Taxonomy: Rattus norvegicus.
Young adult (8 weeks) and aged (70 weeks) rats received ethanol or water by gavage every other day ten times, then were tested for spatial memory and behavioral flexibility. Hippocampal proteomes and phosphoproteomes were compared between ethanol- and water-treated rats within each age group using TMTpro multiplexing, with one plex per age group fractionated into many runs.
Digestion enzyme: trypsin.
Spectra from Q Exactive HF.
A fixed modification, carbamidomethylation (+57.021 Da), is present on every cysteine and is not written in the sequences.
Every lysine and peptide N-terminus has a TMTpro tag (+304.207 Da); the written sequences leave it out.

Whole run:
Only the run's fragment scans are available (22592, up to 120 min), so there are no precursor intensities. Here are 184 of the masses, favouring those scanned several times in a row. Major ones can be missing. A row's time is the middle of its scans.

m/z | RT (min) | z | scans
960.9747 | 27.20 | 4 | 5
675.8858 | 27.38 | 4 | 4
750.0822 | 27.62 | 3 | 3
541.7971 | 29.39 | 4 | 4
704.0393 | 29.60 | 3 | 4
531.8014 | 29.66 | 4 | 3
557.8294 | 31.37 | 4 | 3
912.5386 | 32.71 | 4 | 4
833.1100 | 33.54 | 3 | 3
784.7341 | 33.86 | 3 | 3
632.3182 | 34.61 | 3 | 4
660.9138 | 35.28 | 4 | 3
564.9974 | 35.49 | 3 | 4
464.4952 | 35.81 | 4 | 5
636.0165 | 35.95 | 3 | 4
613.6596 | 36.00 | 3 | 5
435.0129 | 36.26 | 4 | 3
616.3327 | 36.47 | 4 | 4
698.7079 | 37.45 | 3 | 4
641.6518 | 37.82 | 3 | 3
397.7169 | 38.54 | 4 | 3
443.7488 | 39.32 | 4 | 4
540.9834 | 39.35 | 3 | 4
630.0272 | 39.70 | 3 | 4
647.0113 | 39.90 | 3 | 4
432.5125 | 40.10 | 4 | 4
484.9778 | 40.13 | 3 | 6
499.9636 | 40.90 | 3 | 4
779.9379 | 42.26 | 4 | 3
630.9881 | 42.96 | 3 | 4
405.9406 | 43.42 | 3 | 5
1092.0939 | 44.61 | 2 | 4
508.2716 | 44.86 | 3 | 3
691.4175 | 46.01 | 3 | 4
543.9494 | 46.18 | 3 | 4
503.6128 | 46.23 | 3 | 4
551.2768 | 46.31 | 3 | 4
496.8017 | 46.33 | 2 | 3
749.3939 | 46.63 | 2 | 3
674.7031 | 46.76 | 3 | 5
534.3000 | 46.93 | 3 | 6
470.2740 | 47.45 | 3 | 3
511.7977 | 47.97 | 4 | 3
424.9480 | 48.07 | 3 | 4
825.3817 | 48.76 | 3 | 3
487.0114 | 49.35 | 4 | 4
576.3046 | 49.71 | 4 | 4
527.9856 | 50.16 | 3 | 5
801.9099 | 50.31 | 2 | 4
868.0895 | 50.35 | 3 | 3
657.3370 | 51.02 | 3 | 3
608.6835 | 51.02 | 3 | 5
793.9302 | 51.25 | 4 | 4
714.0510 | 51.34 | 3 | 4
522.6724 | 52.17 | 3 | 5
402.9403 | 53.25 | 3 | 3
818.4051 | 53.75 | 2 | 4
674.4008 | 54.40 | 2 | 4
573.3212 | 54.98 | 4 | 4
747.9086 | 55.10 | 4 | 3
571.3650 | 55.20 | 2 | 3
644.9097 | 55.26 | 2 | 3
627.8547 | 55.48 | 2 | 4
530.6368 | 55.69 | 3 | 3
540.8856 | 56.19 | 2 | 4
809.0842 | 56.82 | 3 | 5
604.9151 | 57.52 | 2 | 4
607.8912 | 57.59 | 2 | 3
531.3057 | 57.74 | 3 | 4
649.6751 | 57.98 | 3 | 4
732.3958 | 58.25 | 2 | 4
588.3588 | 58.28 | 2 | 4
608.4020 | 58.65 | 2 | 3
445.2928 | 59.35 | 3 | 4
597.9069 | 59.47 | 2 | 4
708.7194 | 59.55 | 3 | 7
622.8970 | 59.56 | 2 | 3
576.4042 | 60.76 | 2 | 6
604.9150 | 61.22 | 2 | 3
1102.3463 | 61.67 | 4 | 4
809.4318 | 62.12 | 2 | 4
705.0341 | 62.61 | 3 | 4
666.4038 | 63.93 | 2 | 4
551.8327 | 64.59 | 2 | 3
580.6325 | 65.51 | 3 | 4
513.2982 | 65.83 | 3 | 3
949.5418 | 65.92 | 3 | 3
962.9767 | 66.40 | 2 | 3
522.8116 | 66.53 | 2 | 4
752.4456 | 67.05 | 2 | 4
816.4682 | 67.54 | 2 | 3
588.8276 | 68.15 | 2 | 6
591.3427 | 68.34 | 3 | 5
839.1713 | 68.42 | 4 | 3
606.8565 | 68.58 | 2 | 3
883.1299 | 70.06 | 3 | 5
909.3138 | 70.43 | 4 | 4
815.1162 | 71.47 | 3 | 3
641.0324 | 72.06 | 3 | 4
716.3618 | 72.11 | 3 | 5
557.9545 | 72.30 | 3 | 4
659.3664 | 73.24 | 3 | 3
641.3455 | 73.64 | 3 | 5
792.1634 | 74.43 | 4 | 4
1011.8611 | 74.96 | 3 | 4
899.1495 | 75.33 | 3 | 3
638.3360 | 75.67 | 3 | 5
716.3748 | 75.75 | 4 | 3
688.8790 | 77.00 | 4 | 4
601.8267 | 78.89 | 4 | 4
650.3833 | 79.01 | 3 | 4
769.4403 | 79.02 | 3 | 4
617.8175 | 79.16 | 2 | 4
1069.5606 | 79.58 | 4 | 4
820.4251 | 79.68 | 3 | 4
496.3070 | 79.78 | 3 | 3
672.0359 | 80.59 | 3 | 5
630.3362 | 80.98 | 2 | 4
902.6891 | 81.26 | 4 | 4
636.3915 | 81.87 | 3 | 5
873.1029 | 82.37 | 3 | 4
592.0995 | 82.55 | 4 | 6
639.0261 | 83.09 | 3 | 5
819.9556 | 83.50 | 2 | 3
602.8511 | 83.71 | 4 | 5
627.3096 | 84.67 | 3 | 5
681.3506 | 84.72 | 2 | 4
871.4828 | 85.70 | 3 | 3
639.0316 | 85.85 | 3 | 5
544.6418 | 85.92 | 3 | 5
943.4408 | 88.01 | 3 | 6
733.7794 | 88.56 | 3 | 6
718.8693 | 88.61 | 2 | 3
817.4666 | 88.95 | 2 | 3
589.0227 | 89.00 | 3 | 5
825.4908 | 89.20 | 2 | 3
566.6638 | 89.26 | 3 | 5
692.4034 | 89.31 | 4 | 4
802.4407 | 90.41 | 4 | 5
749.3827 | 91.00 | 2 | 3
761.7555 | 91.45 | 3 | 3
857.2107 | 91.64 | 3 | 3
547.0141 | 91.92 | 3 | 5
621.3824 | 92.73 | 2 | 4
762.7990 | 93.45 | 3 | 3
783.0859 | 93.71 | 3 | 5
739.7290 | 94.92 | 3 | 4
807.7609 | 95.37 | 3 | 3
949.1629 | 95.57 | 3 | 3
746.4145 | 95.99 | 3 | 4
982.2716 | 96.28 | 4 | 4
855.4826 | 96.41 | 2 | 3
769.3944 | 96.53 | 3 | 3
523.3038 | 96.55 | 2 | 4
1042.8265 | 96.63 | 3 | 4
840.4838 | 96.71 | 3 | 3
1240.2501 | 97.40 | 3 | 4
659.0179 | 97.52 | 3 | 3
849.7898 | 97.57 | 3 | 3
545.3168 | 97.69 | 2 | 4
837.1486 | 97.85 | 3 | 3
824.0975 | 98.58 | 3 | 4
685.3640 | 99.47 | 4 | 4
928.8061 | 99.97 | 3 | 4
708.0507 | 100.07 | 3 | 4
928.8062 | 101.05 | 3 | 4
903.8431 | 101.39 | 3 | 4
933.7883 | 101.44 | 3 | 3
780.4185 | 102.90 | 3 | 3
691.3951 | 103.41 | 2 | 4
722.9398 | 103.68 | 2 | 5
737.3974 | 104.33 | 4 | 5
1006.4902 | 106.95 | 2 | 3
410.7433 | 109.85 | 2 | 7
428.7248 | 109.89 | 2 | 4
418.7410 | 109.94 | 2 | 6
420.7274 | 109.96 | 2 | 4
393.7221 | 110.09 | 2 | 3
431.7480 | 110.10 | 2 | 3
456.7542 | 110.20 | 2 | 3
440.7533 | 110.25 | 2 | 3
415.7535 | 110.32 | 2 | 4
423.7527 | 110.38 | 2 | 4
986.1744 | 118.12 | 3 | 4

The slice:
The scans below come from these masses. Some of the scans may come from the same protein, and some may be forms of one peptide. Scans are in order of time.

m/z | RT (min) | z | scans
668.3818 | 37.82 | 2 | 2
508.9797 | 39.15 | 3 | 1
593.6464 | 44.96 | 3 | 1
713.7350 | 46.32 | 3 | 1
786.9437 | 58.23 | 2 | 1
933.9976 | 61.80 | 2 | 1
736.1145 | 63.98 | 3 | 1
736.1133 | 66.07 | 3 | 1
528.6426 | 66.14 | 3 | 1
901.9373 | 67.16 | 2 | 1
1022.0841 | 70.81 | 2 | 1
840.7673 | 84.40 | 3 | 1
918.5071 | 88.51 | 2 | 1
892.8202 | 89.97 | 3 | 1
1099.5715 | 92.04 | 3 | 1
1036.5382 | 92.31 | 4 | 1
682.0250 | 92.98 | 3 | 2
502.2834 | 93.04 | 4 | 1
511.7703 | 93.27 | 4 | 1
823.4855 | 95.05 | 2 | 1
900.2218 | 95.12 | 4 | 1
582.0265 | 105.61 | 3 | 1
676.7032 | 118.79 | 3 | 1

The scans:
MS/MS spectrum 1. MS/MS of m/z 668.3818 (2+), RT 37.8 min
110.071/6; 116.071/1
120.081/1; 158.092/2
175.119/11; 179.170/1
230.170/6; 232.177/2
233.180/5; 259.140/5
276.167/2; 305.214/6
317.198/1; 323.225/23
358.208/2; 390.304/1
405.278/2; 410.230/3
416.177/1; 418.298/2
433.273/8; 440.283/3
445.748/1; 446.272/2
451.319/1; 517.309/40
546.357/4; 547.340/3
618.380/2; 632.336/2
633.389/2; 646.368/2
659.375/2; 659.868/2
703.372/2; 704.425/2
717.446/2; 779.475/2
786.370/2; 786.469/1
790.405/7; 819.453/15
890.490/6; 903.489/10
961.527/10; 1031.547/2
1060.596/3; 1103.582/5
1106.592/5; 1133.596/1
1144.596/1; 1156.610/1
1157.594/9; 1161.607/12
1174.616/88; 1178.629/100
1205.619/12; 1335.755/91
Candidate: QLSADAAVTR
Reliability: 0.99
Other contenders: none close
Protein: RCG59981 (Elfn2, A6HSL8)
Assigned peaks: 175.119 [y1], 276.167 [y2], 446.272 [y4], 517.309 [y5], 632.336 [y6], 703.372 [y7], 790.405 [y8], 903.489 [y9], 433.273 [b1], 546.357 [b2], 633.389 [b3], 704.425 [b4], 819.453 [b5], 890.490 [b6], 961.527 [b7], 1060.596 [b8], 158.092 [y1-NH3], 259.140 [y2-NH3], 358.208 [y3-NH3], 405.278 [a1], 659.375 [prec-H2O^2], 659.868 [prec-NH3^2], 1335.755 [prec], 305.214 [cleaved tag]

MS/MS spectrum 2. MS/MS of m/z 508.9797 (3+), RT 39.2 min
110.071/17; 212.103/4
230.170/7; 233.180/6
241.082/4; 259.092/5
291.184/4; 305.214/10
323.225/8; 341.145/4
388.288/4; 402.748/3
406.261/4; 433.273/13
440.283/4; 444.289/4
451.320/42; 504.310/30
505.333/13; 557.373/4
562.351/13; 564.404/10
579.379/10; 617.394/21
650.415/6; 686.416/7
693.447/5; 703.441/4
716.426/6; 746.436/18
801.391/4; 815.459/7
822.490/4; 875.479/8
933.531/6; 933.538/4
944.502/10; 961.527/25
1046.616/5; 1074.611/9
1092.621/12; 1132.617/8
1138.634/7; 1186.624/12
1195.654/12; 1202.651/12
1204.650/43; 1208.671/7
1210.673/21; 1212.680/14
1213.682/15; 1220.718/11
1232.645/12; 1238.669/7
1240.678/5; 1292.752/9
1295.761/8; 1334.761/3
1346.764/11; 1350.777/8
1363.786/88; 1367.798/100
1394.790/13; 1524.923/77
Candidate: RLEEEIK
Reliability: 0.99
Other contenders: none close
Protein: Intraflagellar transport protein 81 homolog (Ift81, P83829)
Assigned peaks: 451.320 [y1], 564.404 [y2], 693.447 [y3], 822.490 [y4], 703.441 [b3], 961.527 [b5], 1074.611 [b6], 557.373 [b2-NH3], 686.416 [b3-NH3], 815.459 [b4-NH3], 944.502 [b5-NH3], 933.531 [a5], 1046.616 [a6], 1524.923 [prec], 305.214 [cleaved tag]
Probably co-isolated: QALEEAQK, charge 3, m/z 508.97; its peaks: 504.310 [b2], 579.379 [y2], 617.394 [b3], 650.415 [y3], 746.436 [b4], 875.479 [b5], 1092.621 [y7]

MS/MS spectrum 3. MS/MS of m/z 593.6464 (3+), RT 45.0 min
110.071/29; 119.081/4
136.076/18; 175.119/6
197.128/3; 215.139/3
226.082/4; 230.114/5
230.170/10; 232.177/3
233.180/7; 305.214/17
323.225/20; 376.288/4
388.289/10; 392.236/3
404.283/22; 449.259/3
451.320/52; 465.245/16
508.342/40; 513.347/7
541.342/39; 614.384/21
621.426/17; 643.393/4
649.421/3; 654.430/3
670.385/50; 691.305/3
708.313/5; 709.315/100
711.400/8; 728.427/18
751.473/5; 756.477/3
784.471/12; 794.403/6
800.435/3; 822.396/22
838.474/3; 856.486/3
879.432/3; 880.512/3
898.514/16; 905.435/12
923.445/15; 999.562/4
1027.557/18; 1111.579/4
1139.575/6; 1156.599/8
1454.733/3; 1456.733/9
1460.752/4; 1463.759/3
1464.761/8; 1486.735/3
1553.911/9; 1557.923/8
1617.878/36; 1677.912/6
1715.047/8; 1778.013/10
Candidate: CEDITQNYK
Reliability: 0.99
Other contenders: none close
Protein: Protein 4.2 (Epb42, A6HPL9)
Assigned peaks: 451.320 [y1], 614.384 [y2], 728.427 [y3], 856.486 [y4], 465.245 [b1], 709.315 [b3], 822.396 [b4], 923.445 [b5], 711.400 [y3-NH3], 838.474 [y4-H2O], 691.305 [b3-H2O], 905.435 [b5-H2O], 794.403 [a4], 136.076 [immonium Y], 305.214 [cleaved tag]

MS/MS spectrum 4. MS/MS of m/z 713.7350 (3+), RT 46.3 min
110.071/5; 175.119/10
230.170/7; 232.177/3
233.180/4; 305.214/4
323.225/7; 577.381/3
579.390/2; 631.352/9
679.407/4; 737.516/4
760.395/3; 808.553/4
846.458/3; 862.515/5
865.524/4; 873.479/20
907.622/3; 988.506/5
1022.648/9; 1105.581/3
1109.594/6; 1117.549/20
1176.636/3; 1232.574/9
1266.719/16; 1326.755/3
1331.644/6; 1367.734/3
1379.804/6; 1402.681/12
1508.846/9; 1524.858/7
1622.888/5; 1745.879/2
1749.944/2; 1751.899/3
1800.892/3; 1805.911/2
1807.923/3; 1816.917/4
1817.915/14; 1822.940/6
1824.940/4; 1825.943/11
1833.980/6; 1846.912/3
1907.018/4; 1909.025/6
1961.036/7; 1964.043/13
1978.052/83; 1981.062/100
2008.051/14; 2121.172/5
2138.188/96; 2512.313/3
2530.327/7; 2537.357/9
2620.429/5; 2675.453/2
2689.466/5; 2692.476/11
Candidate: KAVDEDLENQTLR
Reliability: 0.99
Other contenders: none close
Protein: Kinesin-associated protein 3 (Kifap3, A0A0G2K0P1)
Assigned peaks: 175.119 [y1], 631.352 [y5], 760.395 [y6], 873.479 [y7], 988.506 [y8], 1117.549 [y9], 1232.574 [y10], 1331.644 [y11], 1402.681 [y12], 737.516 [b1], 808.553 [b2], 907.622 [b3], 1022.648 [b4], 1266.719 [b6], 1379.804 [b7], 1508.846 [b8], 1622.888 [b9], 1833.980 [b11-H2O], 305.214 [cleaved tag]

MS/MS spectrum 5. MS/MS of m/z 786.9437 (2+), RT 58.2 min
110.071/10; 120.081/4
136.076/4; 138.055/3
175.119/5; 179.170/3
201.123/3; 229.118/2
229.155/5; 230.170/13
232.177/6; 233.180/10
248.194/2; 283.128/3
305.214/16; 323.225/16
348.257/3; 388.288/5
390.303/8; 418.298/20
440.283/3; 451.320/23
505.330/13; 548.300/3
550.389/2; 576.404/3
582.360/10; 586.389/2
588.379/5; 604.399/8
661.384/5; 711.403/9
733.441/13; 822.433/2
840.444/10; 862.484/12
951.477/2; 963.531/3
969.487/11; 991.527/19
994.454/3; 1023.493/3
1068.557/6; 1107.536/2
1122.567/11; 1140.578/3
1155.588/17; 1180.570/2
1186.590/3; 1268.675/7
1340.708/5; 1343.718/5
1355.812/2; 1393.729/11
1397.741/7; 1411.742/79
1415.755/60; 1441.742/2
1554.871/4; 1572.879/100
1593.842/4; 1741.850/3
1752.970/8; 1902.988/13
Candidate: LSVEEEMK
Reliability: 0.99
Other contenders: none close
Protein: Potassium channel tetramerization domain containing 8 (Kctd8, A0ABK0LAW4)
Assigned peaks: 451.320 [y1], 582.360 [y2], 711.403 [y3], 840.444 [y4], 969.487 [y5], 1068.557 [y6], 1155.588 [y7], 418.298 [b1], 505.330 [b2], 604.399 [b3], 733.441 [b4], 862.484 [b5], 991.527 [b6], 1122.567 [b7], 822.433 [y4-H2O], 951.477 [y5-H2O], 586.389 [b3-H2O], 390.303 [a1], 576.404 [a3], 963.531 [a6], 1572.879 [prec], 305.214 [cleaved tag]

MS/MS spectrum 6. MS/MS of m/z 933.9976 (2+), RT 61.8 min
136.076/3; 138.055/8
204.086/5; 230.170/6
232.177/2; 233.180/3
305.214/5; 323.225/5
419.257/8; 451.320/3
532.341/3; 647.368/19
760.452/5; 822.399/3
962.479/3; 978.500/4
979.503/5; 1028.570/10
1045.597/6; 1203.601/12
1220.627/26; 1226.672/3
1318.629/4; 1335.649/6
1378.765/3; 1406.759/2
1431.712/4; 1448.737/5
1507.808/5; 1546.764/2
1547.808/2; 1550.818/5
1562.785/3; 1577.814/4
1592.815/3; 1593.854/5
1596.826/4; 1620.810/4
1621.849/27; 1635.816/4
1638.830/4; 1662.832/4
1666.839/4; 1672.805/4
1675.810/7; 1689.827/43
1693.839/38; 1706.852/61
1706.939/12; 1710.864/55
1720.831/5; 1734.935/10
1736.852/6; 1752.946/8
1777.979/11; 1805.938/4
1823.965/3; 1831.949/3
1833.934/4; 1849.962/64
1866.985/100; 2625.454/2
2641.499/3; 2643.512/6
Candidate: NLDIERPTYTNLN
Reliability: 0.99
Other contenders: none close
Protein: Tubulin alpha-1A chain (Tuba1a, P68370) (or a close relative)
Assigned peaks: 822.399 [y7], 978.500 [y8], 1220.627 [y10], 1335.649 [y11], 1448.737 [y12], 419.257 [b1], 532.341 [b2], 647.368 [b3], 760.452 [b4], 1045.597 [b6], 1406.759 [b9], 1507.808 [b10], 1621.849 [b11], 1734.935 [b12], 1203.601 [y10-NH3], 1318.629 [y11-NH3], 1431.712 [y12-NH3], 1028.570 [b6-NH3], 1226.672 [b8-NH3], 1378.765 [a9], 1593.854 [a11], 1706.939 [a12], 1866.985 [prec], 136.076 [immonium Y], 305.214 [cleaved tag], 979.503 [y8 13C]

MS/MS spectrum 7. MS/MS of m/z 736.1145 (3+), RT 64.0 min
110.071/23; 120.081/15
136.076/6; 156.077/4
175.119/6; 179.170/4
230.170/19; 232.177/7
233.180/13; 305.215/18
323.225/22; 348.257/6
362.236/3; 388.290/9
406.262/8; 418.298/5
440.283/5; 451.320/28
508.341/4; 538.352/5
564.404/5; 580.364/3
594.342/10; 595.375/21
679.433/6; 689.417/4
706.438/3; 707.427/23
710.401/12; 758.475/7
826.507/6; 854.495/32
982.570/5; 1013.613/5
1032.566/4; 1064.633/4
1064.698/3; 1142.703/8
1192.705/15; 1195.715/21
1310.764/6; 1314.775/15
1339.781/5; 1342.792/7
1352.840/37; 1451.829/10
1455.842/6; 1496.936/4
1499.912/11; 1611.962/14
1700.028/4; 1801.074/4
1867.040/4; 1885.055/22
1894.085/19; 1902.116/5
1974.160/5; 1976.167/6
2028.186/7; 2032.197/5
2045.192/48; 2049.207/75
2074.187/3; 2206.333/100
Candidate: TTSLFPIKN[+0.9840]GSK
Reliability: 0.99
Other contenders: none close
Protein: Sorting nexin-1 (Snx1, Q99N27)
Assigned peaks: 451.320 [y1], 538.352 [y2], 595.375 [y3], 710.401 [y4], 1142.703 [y5], 1352.840 [y7], 1499.912 [y8], 1700.028 [y10], 1801.074 [y11], 406.262 [b1], 594.342 [b3], 707.427 [b4], 854.495 [b5], 1064.633 [b7], 1496.936 [b8], 1611.962 [b9], 689.417 [b4-H2O], 679.433 [a4], 2206.333 [prec], 758.475 [internal PIKN[+0.9840]], 120.081 [immonium F], 305.215 [cleaved tag]

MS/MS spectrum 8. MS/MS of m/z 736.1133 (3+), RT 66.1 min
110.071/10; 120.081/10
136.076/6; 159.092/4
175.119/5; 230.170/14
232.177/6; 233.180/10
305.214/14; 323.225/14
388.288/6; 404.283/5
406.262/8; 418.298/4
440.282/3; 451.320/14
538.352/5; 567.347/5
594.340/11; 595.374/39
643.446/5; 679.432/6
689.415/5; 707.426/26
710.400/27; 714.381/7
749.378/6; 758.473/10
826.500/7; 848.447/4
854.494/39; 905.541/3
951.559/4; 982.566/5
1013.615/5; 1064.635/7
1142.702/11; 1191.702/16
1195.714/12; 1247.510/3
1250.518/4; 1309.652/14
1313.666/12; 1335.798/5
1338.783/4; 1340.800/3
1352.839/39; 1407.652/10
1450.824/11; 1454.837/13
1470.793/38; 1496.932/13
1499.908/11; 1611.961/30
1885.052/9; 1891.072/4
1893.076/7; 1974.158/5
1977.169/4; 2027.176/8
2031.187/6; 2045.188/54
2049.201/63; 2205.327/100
The same precursor as scan 7, but 2 min later. Recurring here: scan 7's b9, y1, y2, y3, y4, y5, y7 and y8.
Candidate: TTSLFPIKN[+0.9840]GSK
Reliability: 0.99
Other contenders: none close
Protein: Sorting nexin-1 (Snx1, Q99N27)
Assigned peaks: 451.320 [y1], 538.352 [y2], 595.374 [y3], 710.400 [y4], 1142.702 [y5], 1352.839 [y7], 1499.908 [y8], 567.347 [y10^3], 406.262 [b1], 594.340 [b3], 707.426 [b4], 854.494 [b5], 1064.635 [b7], 1496.932 [b8], 1611.961 [b9], 689.415 [b4-H2O], 679.432 [a4], 826.500 [a5], 643.446 [internal PIK], 758.473 [internal PIKN[+0.9840]], 120.081 [immonium F], 305.214 [cleaved tag]

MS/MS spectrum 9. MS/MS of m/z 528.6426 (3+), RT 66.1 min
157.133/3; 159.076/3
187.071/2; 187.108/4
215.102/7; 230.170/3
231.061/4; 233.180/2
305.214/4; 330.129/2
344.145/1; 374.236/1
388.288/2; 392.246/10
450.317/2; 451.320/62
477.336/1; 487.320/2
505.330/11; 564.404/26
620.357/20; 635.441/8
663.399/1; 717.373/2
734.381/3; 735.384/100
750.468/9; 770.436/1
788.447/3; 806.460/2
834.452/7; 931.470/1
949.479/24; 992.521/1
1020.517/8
Candidate: SLDDVDALK
Reliability: 0.99
Other contenders: none close
Protein: ADP-ribosylation factor like GTPase 15 (Arl15, A0ABK0LJG8)
Assigned peaks: 451.320 [y1], 564.404 [y2], 635.441 [y3], 750.468 [y4], 392.246 [b1], 505.330 [b2], 620.357 [b3], 735.384 [b4], 834.452 [b5], 949.479 [b6], 1020.517 [b7], 487.320 [b2-H2O], 717.373 [b4-H2O], 931.470 [b6-H2O], 477.336 [a2], 806.460 [a5], 992.521 [a7], 159.076 [internal DA-CO], 187.071 [internal DA], 187.108 [internal DV-CO], 215.102 [internal DV], 231.061 [internal DD], 330.129 [internal DDV], 344.145 [internal LDD], 305.214 [cleaved tag]

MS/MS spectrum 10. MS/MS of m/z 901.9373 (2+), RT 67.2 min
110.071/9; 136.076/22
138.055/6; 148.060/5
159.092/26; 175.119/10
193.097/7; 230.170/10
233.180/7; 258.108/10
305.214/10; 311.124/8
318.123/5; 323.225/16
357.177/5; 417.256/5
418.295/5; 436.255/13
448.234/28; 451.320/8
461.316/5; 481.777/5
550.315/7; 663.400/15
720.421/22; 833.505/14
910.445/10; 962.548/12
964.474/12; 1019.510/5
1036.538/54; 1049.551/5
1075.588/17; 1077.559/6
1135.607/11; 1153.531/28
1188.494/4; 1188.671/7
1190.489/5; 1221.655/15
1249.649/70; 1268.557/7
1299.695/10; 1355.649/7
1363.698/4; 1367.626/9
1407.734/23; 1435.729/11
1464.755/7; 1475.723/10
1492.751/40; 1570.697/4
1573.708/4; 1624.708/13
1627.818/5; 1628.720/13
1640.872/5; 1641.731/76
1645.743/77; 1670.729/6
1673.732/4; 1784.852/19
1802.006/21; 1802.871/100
Candidate: MVDNEAIYDICR
Reliability: 0.99
Other contenders: none close
Protein: Tubulin alpha-1A chain (Tuba1a, P68370) (or a close relative)
Assigned peaks: 175.119 [y1], 448.234 [y3], 910.445 [y7], 1153.531 [y9], 1268.557 [y10], 1367.626 [y11], 436.255 [b1], 964.474 [b6], 1077.559 [b7], 1355.649 [b9], 318.123 [y2-NH3], 1802.871 [prec], 136.076 [immonium Y], 305.214 [cleaved tag]

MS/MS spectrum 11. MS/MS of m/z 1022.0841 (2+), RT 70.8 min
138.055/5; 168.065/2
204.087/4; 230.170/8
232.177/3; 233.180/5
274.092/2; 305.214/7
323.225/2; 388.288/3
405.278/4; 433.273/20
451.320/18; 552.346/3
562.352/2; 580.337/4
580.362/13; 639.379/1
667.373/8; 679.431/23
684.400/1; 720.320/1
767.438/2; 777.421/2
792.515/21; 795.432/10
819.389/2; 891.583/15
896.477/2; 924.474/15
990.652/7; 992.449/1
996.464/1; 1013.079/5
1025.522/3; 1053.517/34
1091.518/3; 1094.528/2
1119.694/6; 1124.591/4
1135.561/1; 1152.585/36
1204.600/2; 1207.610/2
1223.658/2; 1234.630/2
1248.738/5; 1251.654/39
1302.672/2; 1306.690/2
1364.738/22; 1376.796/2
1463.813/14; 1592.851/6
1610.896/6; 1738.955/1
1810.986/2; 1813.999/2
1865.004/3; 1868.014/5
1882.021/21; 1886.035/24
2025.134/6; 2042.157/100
Candidate: QFSQEEVVIVEK
Reliability: 0.99
Other contenders: none close
Protein: TNF alpha induced protein 8 like 3 (Tnfaip8l3, F1LX20)
Assigned peaks: 451.320 [y1], 580.362 [y2], 679.431 [y3], 792.515 [y4], 891.583 [y5], 990.652 [y6], 1119.694 [y7], 1248.738 [y8], 1376.796 [y9], 1610.896 [y11], 433.273 [b1], 580.337 [b2], 667.373 [b3], 795.432 [b4], 924.474 [b5], 1053.517 [b6], 1152.585 [b7], 1251.654 [b8], 1364.738 [b9], 1463.813 [b10], 1592.851 [b11], 562.352 [y2-H2O], 777.421 [b4-H2O], 1135.561 [b7-NH3], 1234.630 [b8-NH3], 405.278 [a1], 552.346 [a2], 639.379 [a3], 767.438 [a4], 896.477 [a5], 1025.522 [a6], 1124.591 [a7], 1223.658 [a8], 1013.079 [prec-H2O^2], 305.214 [cleaved tag]

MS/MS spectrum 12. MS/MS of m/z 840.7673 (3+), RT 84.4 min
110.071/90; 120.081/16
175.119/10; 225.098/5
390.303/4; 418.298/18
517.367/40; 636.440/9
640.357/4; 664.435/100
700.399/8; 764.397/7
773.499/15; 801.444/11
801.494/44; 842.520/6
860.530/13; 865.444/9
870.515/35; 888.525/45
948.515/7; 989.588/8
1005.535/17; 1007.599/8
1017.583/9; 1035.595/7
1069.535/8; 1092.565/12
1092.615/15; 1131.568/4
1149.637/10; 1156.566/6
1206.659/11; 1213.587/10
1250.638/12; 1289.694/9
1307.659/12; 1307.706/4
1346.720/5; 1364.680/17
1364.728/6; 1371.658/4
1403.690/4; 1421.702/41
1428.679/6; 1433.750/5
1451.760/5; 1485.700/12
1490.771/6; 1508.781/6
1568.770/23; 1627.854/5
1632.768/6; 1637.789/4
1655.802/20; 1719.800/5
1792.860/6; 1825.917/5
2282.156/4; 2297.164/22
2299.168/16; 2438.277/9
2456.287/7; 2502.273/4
Candidate: LVFHSFGGGTGSGFTSLLM[+15.9949]ER
Reliability: 0.99
Other contenders: none close
Protein: Tubulin alpha-1A chain (Tuba1a, P68370) (or a close relative)
Assigned peaks: 175.119 [y1], 764.397 [y6], 865.444 [y7], 1069.535 [y9], 1156.566 [y10], 1213.587 [y11], 1371.658 [y13], 1428.679 [y14], 1485.700 [y15], 1632.768 [y16], 1719.800 [y17], 418.298 [b1], 517.367 [b2], 664.435 [b3], 801.494 [b4], 888.525 [b5], 1035.595 [b6], 1092.615 [b7], 1149.637 [b8], 1206.659 [b9], 1307.706 [b10], 1364.728 [b11], 1451.760 [b12], 1508.781 [b13], 700.399 [y6-CH4SO], 801.444 [y7-CH4SO], 948.515 [y8-CH4SO], 1005.535 [y9-CH4SO], 1092.565 [y10-CH4SO], 1250.638 [y12-CH4SO], 1307.659 [y13-CH4SO], 1364.680 [y14-CH4SO], 1421.702 [y15-CH4SO], 1568.770 [y16-CH4SO], 1655.802 [y17-CH4SO], 1792.860 [y18-CH4SO], 870.515 [b5-H2O], 1017.583 [b6-H2O], 1289.694 [b10-H2O], 1346.720 [b11-H2O], 1433.750 [b12-H2O], 1490.771 [b13-H2O], 1825.917 [b16-H2O], 390.303 [a1], 636.440 [a3], 773.499 [a4], 860.530 [a5], 1007.599 [a6], 225.098 [internal HS], 110.071 [immonium H], 120.081 [immonium F]

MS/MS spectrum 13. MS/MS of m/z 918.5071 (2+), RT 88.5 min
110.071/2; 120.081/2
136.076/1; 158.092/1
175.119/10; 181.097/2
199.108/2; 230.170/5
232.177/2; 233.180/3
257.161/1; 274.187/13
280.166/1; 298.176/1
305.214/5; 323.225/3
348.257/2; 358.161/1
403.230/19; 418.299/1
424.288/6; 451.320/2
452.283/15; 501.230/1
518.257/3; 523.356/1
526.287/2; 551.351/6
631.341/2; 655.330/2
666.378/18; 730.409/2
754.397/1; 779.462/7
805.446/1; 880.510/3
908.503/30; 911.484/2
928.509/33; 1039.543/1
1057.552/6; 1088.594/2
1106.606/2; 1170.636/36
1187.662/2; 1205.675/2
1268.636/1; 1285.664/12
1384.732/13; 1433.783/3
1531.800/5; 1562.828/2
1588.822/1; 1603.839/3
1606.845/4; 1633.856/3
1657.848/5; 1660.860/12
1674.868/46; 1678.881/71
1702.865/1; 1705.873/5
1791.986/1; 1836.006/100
Candidate: FVDLEPTVIDEVR
Reliability: 0.99
Other contenders: none close
Protein: Tubulin alpha-1A chain (Tuba1a, P68370) (or a close relative)
Assigned peaks: 175.119 [y1], 274.187 [y2], 403.230 [y3], 518.257 [y4], 631.341 [y5], 730.409 [y6], 928.509 [y8], 1057.552 [y9], 1170.636 [y10], 1285.664 [y11], 1384.732 [y12], 452.283 [b1], 551.351 [b2], 666.378 [b3], 779.462 [b4], 908.503 [b5], 1106.606 [b7], 1205.675 [b8], 1433.783 [b10], 1562.828 [b11], 158.092 [y1-NH3], 257.161 [y2-NH3], 501.230 [y4-NH3], 911.484 [y8-NH3], 1039.543 [y9-H2O], 1268.636 [y11-NH3], 1088.594 [b7-H2O], 1187.662 [b8-H2O], 424.288 [a1], 523.356 [a2], 880.510 [a5], 1836.006 [prec], 181.097 [internal PT-H2O], 199.108 [internal PT], 280.166 [internal PTV-H2O], 298.176 [internal PTV], 358.161 [internal DLE], 526.287 [internal PTVID], 655.330 [internal PTVIDE], 120.081 [immonium F], 305.214 [cleaved tag]

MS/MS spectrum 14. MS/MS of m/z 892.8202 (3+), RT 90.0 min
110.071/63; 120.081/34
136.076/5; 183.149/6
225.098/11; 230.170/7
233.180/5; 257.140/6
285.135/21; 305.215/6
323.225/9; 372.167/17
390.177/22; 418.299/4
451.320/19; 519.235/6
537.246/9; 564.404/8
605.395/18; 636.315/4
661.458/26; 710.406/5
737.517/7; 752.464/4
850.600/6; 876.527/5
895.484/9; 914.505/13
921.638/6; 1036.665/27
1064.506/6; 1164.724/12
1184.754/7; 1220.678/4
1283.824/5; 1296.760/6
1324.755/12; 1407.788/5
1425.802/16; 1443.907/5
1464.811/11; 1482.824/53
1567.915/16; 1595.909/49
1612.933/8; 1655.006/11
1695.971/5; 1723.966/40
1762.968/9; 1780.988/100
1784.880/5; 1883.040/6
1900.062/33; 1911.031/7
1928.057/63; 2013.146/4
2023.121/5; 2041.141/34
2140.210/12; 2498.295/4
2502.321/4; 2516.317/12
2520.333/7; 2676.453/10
Candidate: KLADQCTGLQGFLVFHSF
Reliability: 0.99
Other contenders: none close
Protein: Tubulin alpha-1A chain (Tuba1a, P68370) (or a close relative)
Assigned peaks: 390.177 [y3], 537.246 [y4], 636.315 [y5], 737.517 [b1], 850.600 [b2], 921.638 [b3], 1036.665 [b4], 1164.724 [b5], 1324.755 [b6], 1425.802 [b7], 1482.824 [b8], 1595.909 [b9], 1723.966 [b10], 1780.988 [b11], 1928.057 [b12], 2041.141 [b13], 2140.210 [b14], 372.167 [y3-H2O], 519.235 [y4-H2O], 1407.788 [b7-H2O], 1464.811 [b8-H2O], 1762.968 [b11-H2O], 1911.031 [b12-NH3], 2023.121 [b13-H2O], 1296.760 [a6], 1567.915 [a9], 1695.971 [a10], 1900.062 [a12], 2013.146 [a13], 2676.453 [prec], 225.098 [internal HS], 257.140 [internal FH-CO], 285.135 [internal FH], 110.071 [immonium H], 120.081 [immonium F], 305.215 [cleaved tag]

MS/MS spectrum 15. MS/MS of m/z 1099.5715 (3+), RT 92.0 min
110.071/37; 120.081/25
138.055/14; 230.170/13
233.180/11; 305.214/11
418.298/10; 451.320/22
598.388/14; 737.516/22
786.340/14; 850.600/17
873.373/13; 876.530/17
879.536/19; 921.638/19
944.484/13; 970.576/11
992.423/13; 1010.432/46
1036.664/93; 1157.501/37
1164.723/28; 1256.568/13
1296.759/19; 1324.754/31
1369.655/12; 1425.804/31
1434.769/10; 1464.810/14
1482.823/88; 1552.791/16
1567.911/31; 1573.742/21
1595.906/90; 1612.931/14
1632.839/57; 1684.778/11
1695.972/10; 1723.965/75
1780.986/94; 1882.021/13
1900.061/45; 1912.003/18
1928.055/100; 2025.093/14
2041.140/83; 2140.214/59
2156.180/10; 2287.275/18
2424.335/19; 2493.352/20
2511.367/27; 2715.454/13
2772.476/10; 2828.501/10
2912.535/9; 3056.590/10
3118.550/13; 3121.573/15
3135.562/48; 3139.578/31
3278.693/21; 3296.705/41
Compared with scan 14, the neutral mass is about 620.25 Da heavier. Shared peaks include scan 14's b7, b8, b9, b10, b11, b12, b13 and b14. Shifted by that mass: that scan's y3 to 1010.432 (y11 here), y4 to 1157.501 (y12 here), y5 to 1256.568 (y13 here).
Candidate: KLADQCTGLQGFLVFHSFGGGTGSGF
Reliability: 0.99
Other contenders: none close
Protein: Tubulin alpha-1A chain (Tuba1a, P68370) (or a close relative)
Assigned peaks: 786.340 [y9], 873.373 [y10], 1010.432 [y11], 1157.501 [y12], 1256.568 [y13], 1369.655 [y14], 1573.742 [y16], 737.516 [b1], 850.600 [b2], 921.638 [b3], 1036.664 [b4], 1164.723 [b5], 1324.754 [b6], 1425.804 [b7], 1482.823 [b8], 1595.906 [b9], 1723.965 [b10], 1780.986 [b11], 1928.055 [b12], 2041.140 [b13], 2140.214 [b14], 2287.275 [b15], 2424.335 [b16], 2511.367 [b17], 2715.454 [b19], 2772.476 [b20], 992.423 [y11-H2O], 1684.778 [y17-NH3], 1464.810 [b8-H2O], 2493.352 [b17-H2O], 2912.535 [b22-H2O], 3056.590 [b24-H2O], 1296.759 [a6], 1567.911 [a9], 1695.972 [a10], 1900.061 [a12], 3296.705 [prec], 110.071 [immonium H], 120.081 [immonium F], 305.214 [cleaved tag]

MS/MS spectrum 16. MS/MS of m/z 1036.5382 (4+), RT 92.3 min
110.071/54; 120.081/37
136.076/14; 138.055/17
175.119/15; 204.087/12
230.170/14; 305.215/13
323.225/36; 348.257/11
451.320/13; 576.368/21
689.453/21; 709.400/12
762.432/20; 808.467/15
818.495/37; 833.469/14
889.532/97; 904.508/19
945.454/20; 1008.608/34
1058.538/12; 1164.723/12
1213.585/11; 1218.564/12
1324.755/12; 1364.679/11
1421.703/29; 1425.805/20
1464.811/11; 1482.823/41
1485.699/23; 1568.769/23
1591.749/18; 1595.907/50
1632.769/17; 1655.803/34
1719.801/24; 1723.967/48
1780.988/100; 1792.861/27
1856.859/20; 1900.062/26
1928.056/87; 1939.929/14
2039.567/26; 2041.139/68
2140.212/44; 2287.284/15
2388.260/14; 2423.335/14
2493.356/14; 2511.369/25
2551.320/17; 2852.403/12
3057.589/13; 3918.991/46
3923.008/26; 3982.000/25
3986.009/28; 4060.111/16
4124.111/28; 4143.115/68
Relative to scan 12, this peptide measures about 1622.84 Da heavier. Shared peaks include that scan's y1, y11, y15, y16 and y17. Shifted by that mass: that scan's b1 to 2041.139 (b13 here), b2 to 2140.212 (b14 here), b3 to 2287.284 (b15 here), b5 to 2511.369 (b17 here).
Candidate: KLADQCTGLQGFLVFHSFGGGTGSGFTSLLM[+15.9949]ER
Reliability: 0.99
Other contenders: none close
Protein: Tubulin alpha-1A chain (Tuba1a, P68370) (or a close relative)
Assigned peaks: 175.119 [y1], 1213.585 [y11], 1485.699 [y15], 1632.769 [y16], 1719.801 [y17], 1856.859 [y18], 1164.723 [b5], 1324.755 [b6], 1425.805 [b7], 1482.823 [b8], 1595.907 [b9], 1723.967 [b10], 1780.988 [b11], 1928.056 [b12], 2041.139 [b13], 2140.212 [b14], 2287.284 [b15], 2511.369 [b17], 1364.679 [y14-CH4SO], 1421.703 [y15-CH4SO], 1568.769 [y16-CH4SO], 1655.803 [y17-CH4SO], 1792.861 [y18-CH4SO], 1939.929 [y19-CH4SO], 1464.811 [b8-H2O], 2493.356 [b17-H2O], 3057.589 [b24-NH3], 1900.062 [a12], 4143.115 [prec], 110.071 [immonium H], 120.081 [immonium F], 305.215 [cleaved tag]

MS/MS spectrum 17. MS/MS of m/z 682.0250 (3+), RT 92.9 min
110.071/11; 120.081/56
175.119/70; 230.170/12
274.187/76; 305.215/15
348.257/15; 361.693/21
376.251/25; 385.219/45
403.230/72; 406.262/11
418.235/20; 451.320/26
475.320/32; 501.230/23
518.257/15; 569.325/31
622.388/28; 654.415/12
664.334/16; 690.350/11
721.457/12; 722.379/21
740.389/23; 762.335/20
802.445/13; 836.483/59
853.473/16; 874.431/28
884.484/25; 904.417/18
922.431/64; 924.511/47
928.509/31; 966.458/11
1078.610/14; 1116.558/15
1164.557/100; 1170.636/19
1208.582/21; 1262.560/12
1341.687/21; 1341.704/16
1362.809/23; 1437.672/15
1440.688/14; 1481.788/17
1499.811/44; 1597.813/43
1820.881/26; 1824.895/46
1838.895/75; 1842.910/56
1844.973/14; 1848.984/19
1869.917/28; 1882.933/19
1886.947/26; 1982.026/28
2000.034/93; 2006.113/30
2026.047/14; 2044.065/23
Compared with scan 13, this peptide measures about 208.05 Da heavier. Shared peaks include that scan's y1, y2, y3, y4, y8 and y10. Shifted by that mass: scan 13's b3 to 874.431 (b5 here), b5 to 1116.558 (b7 here).
Candidate: AVFVDLEPTVIDEVR and a calcium ion in place of two protons (+37.947 Da), position not fixed by the fragments
Reliability: 0.90
Other contenders: none close
Protein: Tubulin alpha-1A chain (Tuba1a, P68370) (or a close relative)
Assigned peaks: 175.119 [y1], 274.187 [y2], 403.230 [y3], 518.257 [y4], 928.509 [y8], 1170.636 [y10], 376.251 [b1], 475.320 [b2], 622.388 [b3], 721.457 [b4], 874.431 [b5], 1116.558 [b7], 385.219 [y3-H2O], 501.230 [y4-NH3], 348.257 [a1], 2044.065 [prec], 120.081 [immonium F], 305.215 [cleaved tag]

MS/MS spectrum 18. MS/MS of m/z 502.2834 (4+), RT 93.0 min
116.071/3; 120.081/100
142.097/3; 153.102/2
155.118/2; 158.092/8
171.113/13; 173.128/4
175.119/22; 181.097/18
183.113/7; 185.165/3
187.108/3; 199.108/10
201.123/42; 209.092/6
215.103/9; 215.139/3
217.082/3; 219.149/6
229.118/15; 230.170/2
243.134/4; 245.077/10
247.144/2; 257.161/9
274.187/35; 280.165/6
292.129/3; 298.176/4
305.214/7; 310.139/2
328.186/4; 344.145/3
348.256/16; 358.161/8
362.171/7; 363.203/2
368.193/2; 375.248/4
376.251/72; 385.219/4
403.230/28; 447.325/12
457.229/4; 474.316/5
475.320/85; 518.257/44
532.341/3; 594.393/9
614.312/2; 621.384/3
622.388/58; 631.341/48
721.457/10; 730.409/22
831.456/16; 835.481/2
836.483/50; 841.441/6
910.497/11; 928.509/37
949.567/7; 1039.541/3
Compared with scan 17, the neutral mass is about 37.95 Da lighter. Recurring here: that scan's b2, b3, b4, y1, y2, y3, y4 and y8. Moved by the same mass: that scan's b5 to 836.483.
Candidate: AVFVDLEPTVIDEVR
Reliability: 0.99
Other contenders: none close
Protein: Tubulin alpha-1A chain (Tuba1a, P68370) (or a close relative)
Assigned peaks: 175.119 [y1], 274.187 [y2], 403.230 [y3], 518.257 [y4], 631.341 [y5], 730.409 [y6], 831.456 [y7], 928.509 [y8], 376.251 [b1], 475.320 [b2], 622.388 [b3], 721.457 [b4], 836.483 [b5], 949.567 [b6], 158.092 [y1-NH3], 257.161 [y2-NH3], 385.219 [y3-H2O], 614.312 [y5-NH3], 910.497 [y8-H2O], 1039.541 [y9-H2O], 348.256 [a1], 447.325 [a2], 594.393 [a3], 171.113 [internal PT-CO], 173.128 [internal TV-CO], 181.097 [internal PT-H2O], 183.113 [internal TV-H2O], 187.108 [internal VD-CO], 199.108 [internal PT], 201.123 [internal TV], 215.103 [internal VD], 215.139 [internal LE-CO], 217.082 [internal DE-CO], 219.149 [internal VF-CO], 229.118 [internal DL], 243.134 [internal LE], 245.077 [internal DE], 247.144 [internal VF], 280.165 [internal PTV-H2O], 298.176 [internal PTV], 328.186 [internal VDL], 344.145 [internal DEV], 358.161 [internal DLE], 362.171 [internal FVD], 457.229 [internal VDLE], 120.081 [immonium F], 305.214 [cleaved tag]

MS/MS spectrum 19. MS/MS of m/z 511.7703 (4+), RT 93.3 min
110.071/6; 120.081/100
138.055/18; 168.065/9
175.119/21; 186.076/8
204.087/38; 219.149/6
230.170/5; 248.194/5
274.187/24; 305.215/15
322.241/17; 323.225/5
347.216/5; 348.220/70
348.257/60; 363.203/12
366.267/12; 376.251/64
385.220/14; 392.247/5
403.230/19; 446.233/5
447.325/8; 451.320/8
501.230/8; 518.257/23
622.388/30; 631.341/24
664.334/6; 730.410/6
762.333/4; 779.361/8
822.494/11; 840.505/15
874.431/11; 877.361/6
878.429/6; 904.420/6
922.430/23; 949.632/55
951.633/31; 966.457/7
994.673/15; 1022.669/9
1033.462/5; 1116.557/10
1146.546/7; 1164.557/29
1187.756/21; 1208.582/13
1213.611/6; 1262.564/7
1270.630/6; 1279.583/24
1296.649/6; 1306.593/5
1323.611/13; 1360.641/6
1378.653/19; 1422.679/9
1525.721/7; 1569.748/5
The same neutral mass as scan 17, in a different charge state and at about the same time. Recurring here: that scan's b1, b3, b5, b7, y1, y2, y3 and y4.
Candidate: AVFVDLEPTVIDEVR plus a calcium ion in place of two protons (+37.947 Da), site not determined
Reliability: 0.90
Other contenders: none close
Protein: Tubulin alpha-1A chain (Tuba1a, P68370) (or a close relative)
Assigned peaks: 175.119 [y1], 274.187 [y2], 403.230 [y3], 518.257 [y4], 631.341 [y5], 730.410 [y6], 1323.611 [y11], 1422.679 [y12], 1569.748 [y13], 376.251 [b1], 622.388 [b3], 874.431 [b5], 1116.557 [b7], 1213.611 [b8], 385.220 [y3-H2O], 501.230 [y4-NH3], 1306.593 [y11-NH3], 1296.649 [b9-H2O], 348.257 [a1], 447.325 [a2], 120.081 [immonium F], 305.215 [cleaved tag]

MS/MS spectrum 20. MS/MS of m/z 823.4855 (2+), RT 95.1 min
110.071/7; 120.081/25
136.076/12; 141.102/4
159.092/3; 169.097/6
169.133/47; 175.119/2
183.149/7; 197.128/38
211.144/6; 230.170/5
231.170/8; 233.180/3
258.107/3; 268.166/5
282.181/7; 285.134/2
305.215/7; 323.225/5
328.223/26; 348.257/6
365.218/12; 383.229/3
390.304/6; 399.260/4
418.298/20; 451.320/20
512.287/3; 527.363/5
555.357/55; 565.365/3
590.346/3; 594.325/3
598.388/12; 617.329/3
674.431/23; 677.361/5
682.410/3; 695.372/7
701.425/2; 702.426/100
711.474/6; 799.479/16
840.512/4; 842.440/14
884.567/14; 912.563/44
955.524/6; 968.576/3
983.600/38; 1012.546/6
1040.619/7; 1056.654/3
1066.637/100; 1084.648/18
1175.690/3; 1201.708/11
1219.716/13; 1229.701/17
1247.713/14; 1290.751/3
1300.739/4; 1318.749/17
Candidate: IHFPLATYAPVI
Reliability: 0.99
Other contenders: none close
Protein: Tubulin alpha-1A chain (Tuba1a, P68370) (or a close relative)
Assigned peaks: 231.170 [y2], 328.223 [y3], 399.260 [y4], 418.298 [b1], 555.357 [b2], 702.426 [b3], 799.479 [b4], 912.563 [b5], 983.600 [b6], 1084.648 [b7], 1247.713 [b8], 1318.749 [b9], 1066.637 [b7-H2O], 1229.701 [b8-H2O], 1300.739 [b9-H2O], 390.304 [a1], 527.363 [a2], 674.431 [a3], 884.567 [a5], 1056.654 [a7], 1219.716 [a8], 1290.751 [a9], 141.102 [internal AP-CO], 169.097 [internal AP], 169.133 [internal PV-CO], 183.149 [internal PL-CO], 197.128 [internal PV], 211.144 [internal PL], 268.166 [internal APV], 282.181 [internal PLA], 285.134 [internal HF], 383.229 [internal PLAT], 617.329 [internal PLATYA], 110.071 [immonium H], 120.081 [immonium F], 136.076 [immonium Y], 305.215 [cleaved tag]

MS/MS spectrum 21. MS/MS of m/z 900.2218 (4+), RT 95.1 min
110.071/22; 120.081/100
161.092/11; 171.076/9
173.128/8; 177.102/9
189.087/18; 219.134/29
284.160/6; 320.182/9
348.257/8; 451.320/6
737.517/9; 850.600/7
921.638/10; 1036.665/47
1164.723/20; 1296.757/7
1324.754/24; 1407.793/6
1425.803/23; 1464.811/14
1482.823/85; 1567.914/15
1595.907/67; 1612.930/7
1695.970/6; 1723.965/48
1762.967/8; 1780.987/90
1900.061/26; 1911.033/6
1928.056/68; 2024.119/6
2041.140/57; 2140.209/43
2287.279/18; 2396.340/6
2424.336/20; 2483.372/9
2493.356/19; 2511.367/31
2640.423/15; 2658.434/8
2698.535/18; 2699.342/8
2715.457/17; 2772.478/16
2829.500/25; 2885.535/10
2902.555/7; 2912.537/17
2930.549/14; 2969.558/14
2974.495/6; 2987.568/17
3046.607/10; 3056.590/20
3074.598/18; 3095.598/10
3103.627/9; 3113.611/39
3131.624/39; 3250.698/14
Compared with scan 15, the neutral mass is about 301.17 Da heavier. The peaks in common include scan 15's b12, b13, b14, b15, b16, b17, b19 and b20.
Candidate: KLADQCTGLQGFLVFHSFGGGTGSGFTSL
Reliability: 0.99
Other contenders: none close
Protein: Tubulin alpha-1A chain (Tuba1a, P68370) (or a close relative)
Assigned peaks: 219.134 [y2], 320.182 [y3], 737.517 [b1], 850.600 [b2], 921.638 [b3], 1036.665 [b4], 1164.723 [b5], 1324.754 [b6], 1425.803 [b7], 1482.823 [b8], 1595.907 [b9], 1723.965 [b10], 1780.987 [b11], 1928.056 [b12], 2041.140 [b13], 2140.209 [b14], 2287.279 [b15], 2424.336 [b16], 2511.367 [b17], 2658.434 [b18], 2715.457 [b19], 2772.478 [b20], 2829.500 [b21], 2930.549 [b22], 2987.568 [b23], 3074.598 [b24], 3131.624 [b25], 1407.793 [b7-H2O], 1464.811 [b8-H2O], 1762.967 [b11-H2O], 1911.033 [b12-NH3], 2024.119 [b13-NH3], 2493.356 [b17-H2O], 2640.423 [b18-H2O], 2912.537 [b22-H2O], 2969.558 [b23-H2O], 3056.590 [b24-H2O], 3113.611 [b25-H2O], 1296.757 [a6], 1567.914 [a9], 1695.970 [a10], 1900.061 [a12], 2396.340 [a16], 2483.372 [a17], 2902.555 [a22], 3046.607 [a24], 3103.627 [a25], 161.092 [internal TS-CO], 171.076 [internal TS-H2O], 189.087 [internal TS], 110.071 [immonium H], 120.081 [immonium F]

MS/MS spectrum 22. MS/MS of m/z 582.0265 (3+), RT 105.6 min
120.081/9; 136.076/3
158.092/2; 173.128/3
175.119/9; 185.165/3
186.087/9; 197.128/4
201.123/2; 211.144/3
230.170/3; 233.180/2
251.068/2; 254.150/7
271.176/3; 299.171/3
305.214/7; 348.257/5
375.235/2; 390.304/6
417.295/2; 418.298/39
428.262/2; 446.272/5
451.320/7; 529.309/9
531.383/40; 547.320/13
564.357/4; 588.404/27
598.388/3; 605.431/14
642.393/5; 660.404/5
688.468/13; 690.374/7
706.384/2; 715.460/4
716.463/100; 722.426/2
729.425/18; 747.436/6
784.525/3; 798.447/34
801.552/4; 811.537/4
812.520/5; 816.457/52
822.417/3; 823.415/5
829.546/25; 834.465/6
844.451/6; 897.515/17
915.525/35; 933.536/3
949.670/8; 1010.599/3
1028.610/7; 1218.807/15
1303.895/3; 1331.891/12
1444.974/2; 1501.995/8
Candidate: no reliable match

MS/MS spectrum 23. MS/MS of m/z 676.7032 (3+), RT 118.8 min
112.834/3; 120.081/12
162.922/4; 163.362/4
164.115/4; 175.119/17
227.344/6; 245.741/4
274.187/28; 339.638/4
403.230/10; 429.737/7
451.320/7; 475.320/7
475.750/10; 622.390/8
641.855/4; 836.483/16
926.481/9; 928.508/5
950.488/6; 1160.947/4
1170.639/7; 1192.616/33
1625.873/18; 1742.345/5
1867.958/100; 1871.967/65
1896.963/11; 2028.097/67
Compared with scan 18, this peptide measures about 21.98 Da heavier. The peaks in common include that scan's b2, b3, b5, y1, y2 and y3. Moved by the same mass: scan 18's y8 to 950.488.
Candidate: AVFVDLEPTVIDEVR + a sodium ion in place of a proton (+21.982 Da) (site open)
Reliability: 0.90
Other contenders: none close
Protein: Tubulin alpha-1A chain (Tuba1a, P68370) (or a close relative)
Assigned peaks: 175.119 [y1], 274.187 [y2], 403.230 [y3], 950.488 [y8], 475.750 [y8^2], 1192.616 [y10], 475.320 [b2], 622.390 [b3], 836.483 [b5], 1625.873 [b12], 2028.097 [prec], 120.081 [immonium F]

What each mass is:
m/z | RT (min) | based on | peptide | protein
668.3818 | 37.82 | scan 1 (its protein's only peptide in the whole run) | QLSADAAVTR | Elfn2 (rests on one peptide)
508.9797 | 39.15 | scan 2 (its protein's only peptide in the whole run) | RLEEEIK | Ift81 (rests on one peptide)
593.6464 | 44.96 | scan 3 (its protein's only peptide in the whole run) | CEDITQNYK | Epb42 (rests on one peptide)
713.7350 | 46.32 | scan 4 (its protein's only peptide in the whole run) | KAVDEDLENQTLR | Kifap3 (rests on one peptide)
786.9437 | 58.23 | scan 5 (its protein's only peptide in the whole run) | LSVEEEMK | Kctd8 (rests on one peptide)
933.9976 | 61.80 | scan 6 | NLDIERPTYTNLN | Tuba1a (or a close relative)
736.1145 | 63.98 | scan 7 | TTSLFPIKN[+0.9840]GSK | Snx1
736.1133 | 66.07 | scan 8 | TTSLFPIKN[+0.9840]GSK | Snx1
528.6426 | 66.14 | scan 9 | SLDDVDALK | Arl15
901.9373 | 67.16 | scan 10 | MVDNEAIYDICR | Tuba1a (or a close relative)
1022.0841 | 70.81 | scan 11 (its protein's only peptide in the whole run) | QFSQEEVVIVEK | Tnfaip8l3 (rests on one peptide)
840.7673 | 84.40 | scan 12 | LVFHSFGGGTGSGFTSLLM[+15.9949]ER | Tuba1a (or a close relative)
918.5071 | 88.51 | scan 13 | FVDLEPTVIDEVR | Tuba1a (or a close relative)
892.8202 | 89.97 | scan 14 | KLADQCTGLQGFLVFHSF | Tuba1a (or a close relative)
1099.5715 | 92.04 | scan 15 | KLADQCTGLQGFLVFHSFGGGTGSGF | Tuba1a (or a close relative)
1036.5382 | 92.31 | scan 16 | KLADQCTGLQGFLVFHSFGGGTGSGFTSLLM[+15.9949]ER | Tuba1a (or a close relative)
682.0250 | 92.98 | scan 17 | AVFVDLEPTVIDEVR plus a calcium ion in place of two protons (+37.947 Da), site not determined | Tuba1a (or a close relative)
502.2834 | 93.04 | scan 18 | AVFVDLEPTVIDEVR | Tuba1a (or a close relative)
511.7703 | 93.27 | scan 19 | AVFVDLEPTVIDEVR with a calcium ion in place of two protons (+37.947 Da) (unlocalised) | Tuba1a (or a close relative)
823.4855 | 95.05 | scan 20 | IHFPLATYAPVI | Tuba1a (or a close relative)
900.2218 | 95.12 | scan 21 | KLADQCTGLQGFLVFHSFGGGTGSGFTSL | Tuba1a (or a close relative)
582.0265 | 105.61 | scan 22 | unassigned | -
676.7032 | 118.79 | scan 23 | AVFVDLEPTVIDEVR and a sodium ion in place of a proton (+21.982 Da), position not fixed by the fragments | Tuba1a (or a close relative)

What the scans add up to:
- Scans 6, 10, 12, 13, 14, 15, 16, 17, 18, 19, 20, 21 and 23: 10 peptides of Tubulin alpha-1A chain (Tuba1a, P68370). These scans cover residues 65-79, 124-156, 203-214, 216-228 and 265-276 of its 451 residues. Each could also come from a close relative.